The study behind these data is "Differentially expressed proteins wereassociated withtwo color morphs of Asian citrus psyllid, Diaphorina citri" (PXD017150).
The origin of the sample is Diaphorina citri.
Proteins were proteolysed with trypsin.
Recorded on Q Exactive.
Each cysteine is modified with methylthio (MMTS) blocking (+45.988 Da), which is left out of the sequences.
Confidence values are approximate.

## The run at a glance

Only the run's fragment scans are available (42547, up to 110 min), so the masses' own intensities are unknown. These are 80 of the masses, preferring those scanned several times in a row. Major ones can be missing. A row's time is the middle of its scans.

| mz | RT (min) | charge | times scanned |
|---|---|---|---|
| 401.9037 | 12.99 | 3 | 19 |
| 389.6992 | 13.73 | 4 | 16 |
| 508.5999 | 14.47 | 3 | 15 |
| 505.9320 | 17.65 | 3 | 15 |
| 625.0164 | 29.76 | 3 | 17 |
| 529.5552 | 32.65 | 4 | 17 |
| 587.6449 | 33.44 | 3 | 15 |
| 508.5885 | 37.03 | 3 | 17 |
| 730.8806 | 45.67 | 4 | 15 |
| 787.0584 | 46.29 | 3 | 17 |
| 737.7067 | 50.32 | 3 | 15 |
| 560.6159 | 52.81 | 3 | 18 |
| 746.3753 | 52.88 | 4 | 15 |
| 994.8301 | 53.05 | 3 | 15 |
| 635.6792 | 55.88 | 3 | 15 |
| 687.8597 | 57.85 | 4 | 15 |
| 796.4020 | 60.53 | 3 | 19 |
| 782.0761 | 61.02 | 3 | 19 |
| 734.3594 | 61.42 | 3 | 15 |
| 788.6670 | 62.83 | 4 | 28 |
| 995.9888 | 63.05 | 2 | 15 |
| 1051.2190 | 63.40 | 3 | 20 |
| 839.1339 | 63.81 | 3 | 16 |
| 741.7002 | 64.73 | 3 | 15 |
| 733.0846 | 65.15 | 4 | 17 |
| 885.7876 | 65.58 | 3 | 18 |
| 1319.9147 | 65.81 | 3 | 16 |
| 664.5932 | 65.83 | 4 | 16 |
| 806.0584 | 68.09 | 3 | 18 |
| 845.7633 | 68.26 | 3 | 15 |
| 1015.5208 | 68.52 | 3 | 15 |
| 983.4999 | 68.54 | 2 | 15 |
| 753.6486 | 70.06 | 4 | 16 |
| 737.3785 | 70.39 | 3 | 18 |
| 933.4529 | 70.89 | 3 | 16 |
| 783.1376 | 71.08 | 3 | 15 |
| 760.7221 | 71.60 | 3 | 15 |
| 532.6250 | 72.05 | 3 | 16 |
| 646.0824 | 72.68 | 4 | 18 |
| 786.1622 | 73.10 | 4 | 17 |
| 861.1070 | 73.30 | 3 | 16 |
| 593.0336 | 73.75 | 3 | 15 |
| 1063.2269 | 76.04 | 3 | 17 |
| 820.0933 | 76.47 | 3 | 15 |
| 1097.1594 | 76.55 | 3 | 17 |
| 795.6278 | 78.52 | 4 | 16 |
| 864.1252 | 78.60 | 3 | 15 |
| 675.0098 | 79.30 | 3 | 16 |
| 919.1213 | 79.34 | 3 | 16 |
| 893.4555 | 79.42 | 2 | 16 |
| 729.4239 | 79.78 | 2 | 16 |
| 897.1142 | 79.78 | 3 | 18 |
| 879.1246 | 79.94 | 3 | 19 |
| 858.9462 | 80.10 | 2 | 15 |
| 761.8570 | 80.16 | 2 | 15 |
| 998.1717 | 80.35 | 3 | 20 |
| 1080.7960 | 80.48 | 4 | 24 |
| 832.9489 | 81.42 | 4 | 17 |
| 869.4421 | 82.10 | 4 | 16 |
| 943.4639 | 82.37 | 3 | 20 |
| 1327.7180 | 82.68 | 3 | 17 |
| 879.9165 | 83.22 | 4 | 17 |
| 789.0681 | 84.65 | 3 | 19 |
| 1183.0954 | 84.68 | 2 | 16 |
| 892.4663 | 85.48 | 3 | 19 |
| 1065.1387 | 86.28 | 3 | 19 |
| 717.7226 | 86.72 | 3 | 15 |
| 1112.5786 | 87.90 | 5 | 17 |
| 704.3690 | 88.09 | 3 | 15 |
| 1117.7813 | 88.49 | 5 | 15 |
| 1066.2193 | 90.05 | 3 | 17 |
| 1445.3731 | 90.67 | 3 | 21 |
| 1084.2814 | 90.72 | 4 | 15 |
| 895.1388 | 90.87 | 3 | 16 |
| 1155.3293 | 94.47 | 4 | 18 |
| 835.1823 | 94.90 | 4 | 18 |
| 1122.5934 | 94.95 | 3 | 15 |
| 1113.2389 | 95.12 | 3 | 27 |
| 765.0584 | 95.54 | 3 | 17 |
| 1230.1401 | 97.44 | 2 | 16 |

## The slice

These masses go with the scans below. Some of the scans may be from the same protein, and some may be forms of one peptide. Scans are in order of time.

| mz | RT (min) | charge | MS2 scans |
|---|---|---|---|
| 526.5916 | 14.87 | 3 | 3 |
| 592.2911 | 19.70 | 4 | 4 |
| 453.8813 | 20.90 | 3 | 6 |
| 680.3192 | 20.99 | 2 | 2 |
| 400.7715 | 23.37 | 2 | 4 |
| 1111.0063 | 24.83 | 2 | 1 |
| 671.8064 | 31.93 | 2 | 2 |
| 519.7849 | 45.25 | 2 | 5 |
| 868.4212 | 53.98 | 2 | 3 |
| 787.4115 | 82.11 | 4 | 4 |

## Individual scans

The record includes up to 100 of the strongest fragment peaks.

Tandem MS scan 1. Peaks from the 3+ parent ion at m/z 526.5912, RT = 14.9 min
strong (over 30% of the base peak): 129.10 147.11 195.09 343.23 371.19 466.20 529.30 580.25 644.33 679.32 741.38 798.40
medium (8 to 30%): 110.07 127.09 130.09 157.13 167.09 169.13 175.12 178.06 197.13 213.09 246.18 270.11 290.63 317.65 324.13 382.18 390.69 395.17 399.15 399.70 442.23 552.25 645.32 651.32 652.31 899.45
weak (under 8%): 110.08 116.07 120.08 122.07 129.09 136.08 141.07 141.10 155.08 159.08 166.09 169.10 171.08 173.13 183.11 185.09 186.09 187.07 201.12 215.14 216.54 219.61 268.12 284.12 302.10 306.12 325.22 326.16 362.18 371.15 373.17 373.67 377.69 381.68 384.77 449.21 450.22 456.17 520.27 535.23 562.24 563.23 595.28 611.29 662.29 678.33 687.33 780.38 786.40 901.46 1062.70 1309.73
Best match: GHEAANVTGPDGEPVK - high
Annotated peaks: 110.07 (imm. H), 127.09 (internal GP-CO), 129.10 (y1-H2O+), 130.09 (y1-NH3+), 141.07 (internal TG-H2O), 147.11 (y1+), 155.08 (internal GP), 159.08 (internal TG), 167.09 (a2+), 169.13 (internal PV-CO), 173.13 (internal VT-CO), 183.11 (internal VT-H2O), 185.09 (internal PD-CO), 186.09 (internal AN), 187.07 (internal GE), 195.09 (b2+), 197.13 (internal PV), 201.12 (internal VT), 213.09 (internal PD), 246.18 (y2+), 270.11 (internal GPD), 284.12 (internal GEP), 290.63 (b6++), 302.10 (internal DGE), 306.12 (b3-H2O+), 324.13 (b3+), 325.22 (y3-H2O+), 343.23 (y3+), 362.18 (y7-H2O++), 371.19 (y7++), 381.68 (b8-H2O++), 390.69 (b8++), 395.17 (b4+), 399.15 (internal PDGE), 399.70 (y8++), 450.22 (y9++), 466.20 (b5+), 529.30 (y5+), 552.25 (a6+), 562.24 (b6-H2O+), 563.23 (b6-NH3+), 580.25 (b6+), 595.28 (internal PDGEPV), 644.33 (y6+), 651.32 (a7+), 662.29 (b7-NH3+), 679.32 (b7+), 741.38 (y7+), 798.40 (y8+), 899.45 (y9+)

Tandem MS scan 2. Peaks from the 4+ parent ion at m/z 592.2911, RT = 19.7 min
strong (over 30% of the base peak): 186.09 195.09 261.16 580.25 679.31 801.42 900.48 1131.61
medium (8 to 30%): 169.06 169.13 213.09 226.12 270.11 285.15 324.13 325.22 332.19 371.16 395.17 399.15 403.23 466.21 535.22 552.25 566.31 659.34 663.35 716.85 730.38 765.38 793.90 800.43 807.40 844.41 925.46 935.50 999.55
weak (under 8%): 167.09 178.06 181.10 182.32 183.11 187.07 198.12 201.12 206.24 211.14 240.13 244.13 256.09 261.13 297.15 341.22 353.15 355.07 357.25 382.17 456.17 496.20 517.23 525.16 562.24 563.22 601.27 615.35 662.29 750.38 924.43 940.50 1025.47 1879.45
Against scan 1, the neutral mass is about 788.38 Da heavier. Shared peaks include that scan's b2+, b3+, b4+, b5+, b6+ and b7+. Shifted by that mass, divided by the ion's charge: that scan's y1+ to 935.50 (y9+ here), y3+ to 1131.61 (y11+ here), y7++ to 765.38 (y15++ here), y8++ to 793.90 (y16++ here), y9++ to 844.41 (y17++ here).
Best match: GHEAANVTGPDGEPVKGSPYAANK - high
Annotated peaks: 167.09 (a2+), 169.06 (internal GE-H2O), 183.11 (internal VT-H2O), 187.07 (internal GE), 195.09 (b2+), 201.12 (internal VT), 213.09 (internal PD), 244.13 (y2-NH3+), 261.16 (y2+), 270.11 (internal GPD), 324.13 (b3+), 325.22 (internal PVK), 332.19 (y3+), 371.16 (internal TGPD), 382.17 (b8-NH3++), 395.17 (b4+), 399.15 (internal PDGE), 403.23 (y4+), 466.21 (b5+), 496.20 (internal PDGEP), 552.25 (a6+), 562.24 (b6-H2O+), 563.22 (b6-NH3+), 566.31 (y11++), 580.25 (b6+), 659.34 (y13++), 662.29 (b7-NH3+), 663.35 (y6+), 679.31 (b7+), 716.85 (y14++), 750.38 (y7+), 765.38 (y15++), 793.90 (y16++), 807.40 (y8+), 844.41 (y17++), 935.50 (y9+), 1131.61 (y11+)
Likely interfering peptide: GQVVADSGNPIK, 2+, precursor 592.82. Ions: 186.09 (b2+), 285.15 (b3+), 357.25 (y3+), 730.38 (y7+), 999.55 (y10+)

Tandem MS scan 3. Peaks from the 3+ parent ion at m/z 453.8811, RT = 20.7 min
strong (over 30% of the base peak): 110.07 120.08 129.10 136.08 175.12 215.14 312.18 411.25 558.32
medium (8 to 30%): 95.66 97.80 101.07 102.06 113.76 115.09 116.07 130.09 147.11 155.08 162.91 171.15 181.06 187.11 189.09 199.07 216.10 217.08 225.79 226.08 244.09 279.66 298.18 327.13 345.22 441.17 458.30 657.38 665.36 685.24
Best match: QDTNEDVFVHR - high
Annotated peaks: 101.07 (a1+), 102.06 (imm. E), 110.07 (imm. H), 120.08 (imm. F), 175.12 (y1+), 189.09 (internal DT-CO), 199.07 (internal DT-H2O), 216.10 (a2+), 217.08 (internal DT), 226.08 (b2-H2O+), 244.09 (b2+), 279.66 (y4++), 312.18 (y2+), 327.13 (b3-H2O+), 411.25 (y3+), 441.17 (b4-H2O+), 558.32 (y4+), 657.38 (y5+), 685.24 (b6-H2O+)

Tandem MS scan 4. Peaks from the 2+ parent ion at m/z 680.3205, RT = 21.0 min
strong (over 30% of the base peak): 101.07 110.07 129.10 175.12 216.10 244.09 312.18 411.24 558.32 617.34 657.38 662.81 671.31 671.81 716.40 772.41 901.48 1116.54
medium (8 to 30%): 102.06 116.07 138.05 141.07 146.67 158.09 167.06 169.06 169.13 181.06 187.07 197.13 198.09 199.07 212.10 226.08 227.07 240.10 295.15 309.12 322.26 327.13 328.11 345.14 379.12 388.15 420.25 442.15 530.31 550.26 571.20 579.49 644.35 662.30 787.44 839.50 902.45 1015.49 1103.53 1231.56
Same neutral mass as scan 3, at another charge and at about the same time. The peaks in common include scan 3's b2+, y1+, y2+, y3+, y4+ and y5+.
Best match: QDTNEDVFVHR - high
Annotated peaks: 101.07 (a1+), 102.06 (imm. E), 110.07 (imm. H), 158.09 (y1-NH3+), 175.12 (y1+), 216.10 (a2+), 226.08 (b2-H2O+), 227.07 (b2-NH3+), 244.09 (b2+), 295.15 (y2-NH3+), 312.18 (y2+), 327.13 (b3-H2O+), 328.11 (b3-NH3+), 345.14 (b3+), 411.24 (y3+), 550.26 (y9-NH3++), 558.32 (y4+), 571.20 (b5-NH3+), 657.38 (y5+), 671.31 (p-H2O++), 772.41 (y6+), 1015.49 (y8+), 1116.54 (y9+), 1231.56 (y10+)

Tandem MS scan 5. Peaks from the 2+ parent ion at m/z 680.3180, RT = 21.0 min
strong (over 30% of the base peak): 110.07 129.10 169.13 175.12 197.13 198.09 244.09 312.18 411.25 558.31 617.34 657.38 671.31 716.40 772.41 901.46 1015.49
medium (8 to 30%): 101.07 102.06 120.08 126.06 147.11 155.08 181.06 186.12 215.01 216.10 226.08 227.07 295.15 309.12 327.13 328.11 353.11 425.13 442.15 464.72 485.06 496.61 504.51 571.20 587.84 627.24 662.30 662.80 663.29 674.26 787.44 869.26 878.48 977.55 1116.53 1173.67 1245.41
Same neutral mass as scan 3, in a different charge state and at about the same time. Recurring here: scan 3's b2+, y1+, y2+, y3+, y4+ and y5+.
Best match: QDTNEDVFVHR - high
Annotated peaks: 101.07 (a1+), 102.06 (imm. E), 110.07 (imm. H), 120.08 (imm. F), 175.12 (y1+), 216.10 (a2+), 226.08 (b2-H2O+), 227.07 (b2-NH3+), 244.09 (b2+), 295.15 (y2-NH3+), 312.18 (y2+), 327.13 (b3-H2O+), 328.11 (b3-NH3+), 411.25 (y3+), 442.15 (b4-NH3+), 558.31 (y4+), 571.20 (b5-NH3+), 657.38 (y5+), 671.31 (p-H2O++), 772.41 (y6+), 901.46 (y7+), 1015.49 (y8+), 1116.53 (y9+)

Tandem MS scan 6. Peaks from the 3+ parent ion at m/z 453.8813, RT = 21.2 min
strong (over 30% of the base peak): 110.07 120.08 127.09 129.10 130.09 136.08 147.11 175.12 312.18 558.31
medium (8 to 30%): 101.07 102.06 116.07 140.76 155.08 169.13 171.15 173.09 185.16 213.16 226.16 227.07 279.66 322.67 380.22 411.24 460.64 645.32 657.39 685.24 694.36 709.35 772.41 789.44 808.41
Same precursor as scan 3. The peaks in common include scan 3's y1+, y2+, y3+, y4+, y4++ and y5+.
Best match: QDTNEDVFVHR - high
Annotated peaks: 101.07 (a1+), 102.06 (imm. E), 110.07 (imm. H), 120.08 (imm. F), 175.12 (y1+), 227.07 (b2-NH3+), 279.66 (y4++), 312.18 (y2+), 411.24 (y3+), 558.31 (y4+), 657.39 (y5+), 685.24 (b6-H2O+), 772.41 (y6+)

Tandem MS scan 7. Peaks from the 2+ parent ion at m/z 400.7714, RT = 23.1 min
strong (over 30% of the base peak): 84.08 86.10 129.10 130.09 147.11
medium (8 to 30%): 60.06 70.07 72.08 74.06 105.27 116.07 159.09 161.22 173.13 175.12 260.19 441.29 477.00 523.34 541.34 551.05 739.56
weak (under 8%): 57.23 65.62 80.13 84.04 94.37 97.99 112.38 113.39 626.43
Best match: unknown

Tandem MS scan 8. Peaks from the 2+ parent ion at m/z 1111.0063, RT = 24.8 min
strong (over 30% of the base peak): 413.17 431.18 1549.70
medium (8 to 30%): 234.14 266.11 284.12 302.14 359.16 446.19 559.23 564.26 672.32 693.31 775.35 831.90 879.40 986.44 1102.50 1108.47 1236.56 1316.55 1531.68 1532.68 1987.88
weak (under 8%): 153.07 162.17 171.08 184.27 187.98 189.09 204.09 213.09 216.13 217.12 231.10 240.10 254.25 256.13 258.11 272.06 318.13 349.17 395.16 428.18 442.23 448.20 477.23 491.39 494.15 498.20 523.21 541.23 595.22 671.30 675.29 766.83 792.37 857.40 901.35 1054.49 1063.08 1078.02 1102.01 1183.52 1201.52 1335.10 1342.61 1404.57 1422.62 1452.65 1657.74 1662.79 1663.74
Best match: [Acetyl]-ASTEQIPSEKNDSVESQDSK - high
Annotated peaks: 171.08 (internal ST-H2O), 189.09 (internal ST), 213.09 (internal TE-H2O), 216.13 (y2-H2O+), 217.12 (y2-NH3+), 231.10 (internal TE), 234.14 (y2+), 240.10 (internal EQ-H2O), 258.11 (internal EQ), 284.12 (b3-H2O+), 302.14 (b3+), 318.13 (internal STE), 349.17 (y3+), 359.16 (internal TEQ), 413.17 (b4-H2O+), 431.18 (b4+), 442.23 (internal PSEK), 446.19 (internal STEQ), 477.23 (y4+), 541.23 (b5-H2O+), 559.23 (b5+), 564.26 (y5+), 671.30 (internal PSEKND), 672.32 (b6+), 675.29 (y6-H2O+), 693.31 (y6+), 766.83 (y14-NH3++), 775.35 (y14++), 792.37 (y7+), 831.90 (y15++), 879.40 (y8+), 1054.49 (y19++), 1102.01 (p-H2O++), 1102.50 (p-NH3++), 1108.47 (y10+), 1236.56 (y11+), 1342.61 (b12+), 1452.65 (y13+), 1531.68 (y14-H2O+), 1532.68 (y14-NH3+), 1549.70 (y14+), 1657.74 (b15+), 1662.79 (y15+), 1987.88 (b18+)

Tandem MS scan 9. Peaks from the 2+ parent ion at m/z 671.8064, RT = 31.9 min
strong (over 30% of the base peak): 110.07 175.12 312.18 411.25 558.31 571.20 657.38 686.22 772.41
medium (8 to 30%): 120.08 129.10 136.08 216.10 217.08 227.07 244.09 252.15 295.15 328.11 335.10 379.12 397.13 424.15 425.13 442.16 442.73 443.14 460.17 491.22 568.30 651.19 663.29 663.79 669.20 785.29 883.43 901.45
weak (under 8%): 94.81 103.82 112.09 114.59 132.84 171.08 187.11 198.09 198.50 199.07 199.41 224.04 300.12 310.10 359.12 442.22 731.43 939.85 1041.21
Against scan 5, the neutral mass is about 17.02 Da lighter. Recurring here: scan 5's y1+, y2+, y3+, y4+, y5+, y6+ and y7+. Moved by the same mass: that scan's b2+ to 227.07.
Best match: [Gln->pyro-Glu]-QDTNEDVFVHR - high
Annotated peaks: 110.07 (imm. H), 112.09 (imm. R-NH3), 120.08 (imm. F), 175.12 (y1+), 198.09 (internal TN-H2O), 199.07 (a2+), 216.10 (internal TN), 217.08 (internal DT), 227.07 (b2+), 244.09 (internal NE), 295.15 (y2-NH3+), 300.12 (a3+), 310.10 (b3-H2O+), 312.18 (y2+), 328.11 (b3+), 359.12 (internal NED), 411.25 (y3+), 424.15 (b4-H2O+), 425.13 (b4-NH3+), 442.16 (b4+), 460.17 (internal DTNE), 558.31 (y4+), 571.20 (b5+), 657.38 (y5+), 663.29 (p-NH3++), 669.20 (b6-NH3+), 686.22 (b6+), 772.41 (y6+), 785.29 (b7+), 883.43 (y7-H2O+), 901.45 (y7+)

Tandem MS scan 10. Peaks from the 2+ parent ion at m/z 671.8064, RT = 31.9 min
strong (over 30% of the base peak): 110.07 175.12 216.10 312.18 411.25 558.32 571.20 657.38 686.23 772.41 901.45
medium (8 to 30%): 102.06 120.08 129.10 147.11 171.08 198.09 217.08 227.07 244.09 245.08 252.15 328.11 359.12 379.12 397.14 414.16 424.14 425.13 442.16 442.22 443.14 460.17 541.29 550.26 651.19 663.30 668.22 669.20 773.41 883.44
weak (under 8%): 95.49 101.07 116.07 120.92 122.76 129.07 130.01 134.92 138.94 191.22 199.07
Same precursor as scan 9 and at about the same time. Recurring here: scan 9's b6+, y1+, y2+, y3+, y4+, y5+, y6+ and y7+.
Best match: [Gln->pyro-Glu]-QDTNEDVFVHR - high
Annotated peaks: 101.07 (imm. Q), 102.06 (imm. E), 110.07 (imm. H), 120.08 (imm. F), 175.12 (y1+), 198.09 (internal TN-H2O), 199.07 (a2+), 216.10 (internal TN), 217.08 (internal DT), 227.07 (b2+), 244.09 (internal NE), 245.08 (internal ED), 312.18 (y2+), 328.11 (b3+), 359.12 (internal NED), 411.25 (y3+), 414.16 (a4+), 424.14 (b4-H2O+), 425.13 (b4-NH3+), 442.16 (b4+), 442.22 (y7-H2O++), 460.17 (internal DTNE), 541.29 (y4-NH3+), 550.26 (y9-NH3++), 558.32 (y4+), 571.20 (b5+), 657.38 (y5+), 663.30 (p-NH3++), 668.22 (b6-H2O+), 669.20 (b6-NH3+), 686.23 (b6+), 772.41 (y6+), 883.44 (y7-H2O+), 901.45 (y7+)

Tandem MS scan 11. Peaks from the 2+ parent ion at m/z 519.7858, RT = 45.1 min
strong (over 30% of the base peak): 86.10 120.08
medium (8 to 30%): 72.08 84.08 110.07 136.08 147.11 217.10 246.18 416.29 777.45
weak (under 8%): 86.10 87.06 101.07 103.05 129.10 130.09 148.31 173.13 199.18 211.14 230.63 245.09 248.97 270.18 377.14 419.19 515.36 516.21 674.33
Best match: FNDFVGIVK - high
Annotated peaks: 72.08 (imm. V), 84.08 (imm. K-NH3), 86.10 (imm. L/I), 87.06 (imm. N), 120.08 (imm. F), 129.10 (y1-H2O+), 130.09 (y1-NH3+), 147.11 (y1+), 245.09 (b2-NH3+), 246.18 (y2+), 270.18 (internal VGI), 377.14 (b3+), 416.29 (y4+), 419.19 (internal DFVG), 515.36 (y5+), 777.45 (y7+)

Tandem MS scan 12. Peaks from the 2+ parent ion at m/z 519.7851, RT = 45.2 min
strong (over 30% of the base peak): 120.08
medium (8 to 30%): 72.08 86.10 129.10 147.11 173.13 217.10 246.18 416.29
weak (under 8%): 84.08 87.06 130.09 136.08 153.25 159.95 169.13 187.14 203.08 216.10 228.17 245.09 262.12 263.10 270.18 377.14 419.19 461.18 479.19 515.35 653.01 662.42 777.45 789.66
Same precursor as scan 11 and at about the same time. Shared peaks include that scan's b3+, y1+, y2+, y4+, y5+ and y7+.
Best match: FNDFVGIVK - high
Annotated peaks: 72.08 (imm. V), 84.08 (imm. K-NH3), 86.10 (imm. L/I), 87.06 (imm. N), 120.08 (imm. F), 129.10 (y1-H2O+), 130.09 (y1-NH3+), 147.11 (y1+), 228.17 (y2-H2O+), 245.09 (b2-NH3+), 246.18 (y2+), 262.12 (b2+), 263.10 (internal DF), 270.18 (internal VGI), 377.14 (b3+), 416.29 (y4+), 419.19 (internal DFVG), 515.35 (y5+), 662.42 (y6+), 777.45 (y7+)

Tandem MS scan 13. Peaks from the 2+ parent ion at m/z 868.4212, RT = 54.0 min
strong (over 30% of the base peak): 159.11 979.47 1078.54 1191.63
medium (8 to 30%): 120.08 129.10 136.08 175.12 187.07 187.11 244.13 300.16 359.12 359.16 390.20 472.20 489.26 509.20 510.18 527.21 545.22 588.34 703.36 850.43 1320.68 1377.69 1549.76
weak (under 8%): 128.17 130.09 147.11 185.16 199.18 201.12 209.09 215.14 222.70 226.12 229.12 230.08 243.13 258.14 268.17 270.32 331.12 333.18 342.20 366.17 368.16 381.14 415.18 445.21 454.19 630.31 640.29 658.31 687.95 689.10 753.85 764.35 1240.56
Best match: SVGDGEIVEFDVVGGEK - high
Annotated peaks: 120.08 (imm. F), 129.10 (y1-H2O+), 130.09 (y1-NH3+), 147.11 (y1+), 159.11 (a2+), 187.07 (internal GE), 187.11 (b2+), 201.12 (internal VE-CO), 215.14 (internal EI-CO), 226.12 (b3-H2O+), 229.12 (internal VE), 230.08 (internal GDG), 243.13 (internal EI), 244.13 (b3+), 258.14 (y2-H2O+), 300.16 (internal GEI), 333.18 (y3+), 342.20 (internal EIV), 359.12 (internal GDGE), 359.16 (b4+), 390.20 (y4+), 415.18 (internal DGEI), 489.26 (y5+), 527.21 (b6-H2O+), 545.22 (b6+), 588.34 (y6+), 630.31 (a7+), 640.29 (b7-H2O+), 658.31 (b7+), 703.36 (y7+), 850.43 (y8+), 979.47 (y9+), 1078.54 (y10+), 1191.63 (y11+), 1320.68 (y12+), 1377.69 (y13+), 1549.76 (y15+)

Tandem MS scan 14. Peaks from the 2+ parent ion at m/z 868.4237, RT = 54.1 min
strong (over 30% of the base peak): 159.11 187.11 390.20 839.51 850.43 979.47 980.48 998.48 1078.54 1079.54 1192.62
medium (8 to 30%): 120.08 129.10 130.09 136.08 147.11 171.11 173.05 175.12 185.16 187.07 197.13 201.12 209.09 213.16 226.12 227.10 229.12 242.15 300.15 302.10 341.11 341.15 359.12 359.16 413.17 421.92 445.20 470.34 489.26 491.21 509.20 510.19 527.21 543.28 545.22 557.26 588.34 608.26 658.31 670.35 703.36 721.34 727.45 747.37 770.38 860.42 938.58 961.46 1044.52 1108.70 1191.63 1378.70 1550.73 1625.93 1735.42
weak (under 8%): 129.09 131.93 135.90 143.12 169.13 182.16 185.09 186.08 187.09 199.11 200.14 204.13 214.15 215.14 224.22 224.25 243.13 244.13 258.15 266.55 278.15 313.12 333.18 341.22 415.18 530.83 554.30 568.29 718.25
The same precursor as scan 13 and at about the same time. The peaks in common include that scan's y4+, y5+, y6+, y7+, y8+, y9+, y10+ and y11+.
Best match: SVGDGEIVEFDVVGGEK - high
Annotated peaks: 120.08 (imm. F), 129.10 (y1-H2O+), 130.09 (y1-NH3+), 147.11 (y1+), 159.11 (a2+), 187.11 (b2+), 226.12 (b3-H2O+), 244.13 (b3+), 258.15 (y2-H2O+), 300.15 (internal GEI), 302.10 (internal DGE), 333.18 (y3+), 341.15 (b4-H2O+), 359.12 (internal GDGE), 359.16 (b4+), 390.20 (y4+), 415.18 (internal DGEI), 489.26 (y5+), 491.21 (internal VEFD), 527.21 (b6-H2O+), 545.22 (b6+), 588.34 (y6+), 658.31 (b7+), 703.36 (y7+), 850.43 (y8+), 961.46 (y9-H2O+), 979.47 (y9+), 980.48 (y9+ M+1), 1078.54 (y10+), 1079.54 (y10+ M+1), 1191.63 (y11+), 1192.62 (y11+ M+1)

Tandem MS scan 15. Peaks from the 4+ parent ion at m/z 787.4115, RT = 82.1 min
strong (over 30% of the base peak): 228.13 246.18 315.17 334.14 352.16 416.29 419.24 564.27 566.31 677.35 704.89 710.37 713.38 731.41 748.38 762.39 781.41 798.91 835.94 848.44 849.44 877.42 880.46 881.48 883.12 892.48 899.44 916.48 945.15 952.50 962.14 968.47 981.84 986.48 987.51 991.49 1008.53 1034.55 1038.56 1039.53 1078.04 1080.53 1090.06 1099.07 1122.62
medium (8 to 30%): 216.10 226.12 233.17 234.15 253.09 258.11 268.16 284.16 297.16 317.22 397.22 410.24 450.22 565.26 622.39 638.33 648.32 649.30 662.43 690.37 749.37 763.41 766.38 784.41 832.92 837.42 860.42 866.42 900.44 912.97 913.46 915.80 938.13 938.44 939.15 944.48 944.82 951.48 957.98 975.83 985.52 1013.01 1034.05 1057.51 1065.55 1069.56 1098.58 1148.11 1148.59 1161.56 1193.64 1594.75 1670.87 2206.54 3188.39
Compared with scan 12, this peptide measures about 2108.06 Da heavier. Recurring here: scan 12's y2+, y4+ and y6+.
Best match: SVQSVVDHVEPSVLFDGANKFNDFVGIVK - high
Annotated peaks: 246.18 (y2+), 284.16 (internal PSV), 297.16 (b3-H2O+), 315.17 (b3+), 352.16 (internal VDH), 416.29 (y4+), 662.43 (y6+), 704.89 (y13++), 762.39 (y14++), 835.94 (y15++), 892.48 (y16++), 915.80 (y25+++), 944.82 (y26+++), 945.15 (y26+++ M+1), 951.48 (b9+), 985.52 (y18++), 987.51 (y27+++), 1034.05 (y19++), 1038.56 (y9+), 1080.53 (b10+), 1090.06 (y20-NH3++), 1098.58 (y20++), 1099.07 (y20++ M+1), 1148.11 (y21++), 1670.87 (y15+)

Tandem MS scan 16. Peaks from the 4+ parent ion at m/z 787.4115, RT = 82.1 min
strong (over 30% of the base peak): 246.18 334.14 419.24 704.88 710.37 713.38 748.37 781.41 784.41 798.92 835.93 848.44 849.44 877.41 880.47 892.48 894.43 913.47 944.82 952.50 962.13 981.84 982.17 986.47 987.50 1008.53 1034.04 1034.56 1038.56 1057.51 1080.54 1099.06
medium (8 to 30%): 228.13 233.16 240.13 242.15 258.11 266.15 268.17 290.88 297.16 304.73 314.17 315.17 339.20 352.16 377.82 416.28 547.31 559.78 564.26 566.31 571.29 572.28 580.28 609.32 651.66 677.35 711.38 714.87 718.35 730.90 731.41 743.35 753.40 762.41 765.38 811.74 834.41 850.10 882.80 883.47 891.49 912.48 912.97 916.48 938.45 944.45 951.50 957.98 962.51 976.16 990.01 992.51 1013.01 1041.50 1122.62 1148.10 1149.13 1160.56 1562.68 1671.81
The same precursor as scan 15 and at about the same time. The peaks in common include that scan's y13++, y14++, y15++, y16++, y19++, y21++, y26+++ and y27+++.
Best match: SVQSVVDHVEPSVLFDGANKFNDFVGIVK - high
Annotated peaks: 246.18 (y2+), 297.16 (b3-H2O+), 314.17 (internal VVD), 315.17 (b3+), 352.16 (internal VDH), 416.28 (y4+), 580.28 (b11-H2O++), 704.88 (y13++), 753.40 (y14-H2O++), 762.41 (y14++), 834.41 (b8-H2O+), 835.93 (y15++), 882.80 (y24+++), 883.47 (y16-H2O++), 891.49 (y8+), 892.48 (y16++), 944.82 (y26+++), 951.50 (b9+), 987.50 (y27+++), 1034.04 (y19++), 1038.56 (y9+), 1080.54 (b10+), 1148.10 (y21++), 1160.56 (b11-NH3+)

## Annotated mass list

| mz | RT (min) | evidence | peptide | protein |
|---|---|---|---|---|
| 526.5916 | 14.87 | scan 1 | GHEAANVTGPDGEPVK | Uncharacterized protein LOC103519345 (A0A1S3DIU9) |
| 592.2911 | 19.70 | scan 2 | GHEAANVTGPDGEPVKGSPYAANK | Uncharacterized protein LOC103519345 (A0A1S3DIU9) |
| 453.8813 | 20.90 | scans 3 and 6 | QDTNEDVFVHR | Uncharacterized protein LOC103519345 (A0A1S3DIU9) |
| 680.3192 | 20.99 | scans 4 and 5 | QDTNEDVFVHR | Uncharacterized protein LOC103519345 (A0A1S3DIU9) |
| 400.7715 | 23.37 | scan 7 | unassigned | - |
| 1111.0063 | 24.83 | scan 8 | [Acetyl]-ASTEQIPSEKNDSVESQDSK | Uncharacterized protein LOC103519345 (A0A1S3DIU9) |
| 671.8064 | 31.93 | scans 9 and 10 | [Gln->pyro-Glu]-QDTNEDVFVHR | Uncharacterized protein LOC103519345 (A0A1S3DIU9) |
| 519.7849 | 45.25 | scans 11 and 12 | FNDFVGIVK | Apolipophorins (A0A3Q0JGS1) |
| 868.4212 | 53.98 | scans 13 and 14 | SVGDGEIVEFDVVGGEK | Uncharacterized protein LOC103519345 (A0A1S3DIU9) |
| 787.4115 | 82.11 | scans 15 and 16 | SVQSVVDHVEPSVLFDGANKFNDFVGIVK | Apolipophorins (A0A3Q0JGS1) |

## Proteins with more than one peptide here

- Scans 1, 2, 3, 4, 5, 6, 8, 9, 10, 13 and 14: 5 peptides of Uncharacterized protein LOC103519345 (LOC103519345, A0A1S3DIU9). These scans cover residues 2-21, 52-62 and 76-116 of its 355 residues.
- Scans 11, 12, 15 and 16: 2 peptides of Apolipophorins (LOC103518760, A0A3Q0JGS1). These scans cover residues 282-310 of its 367 residues.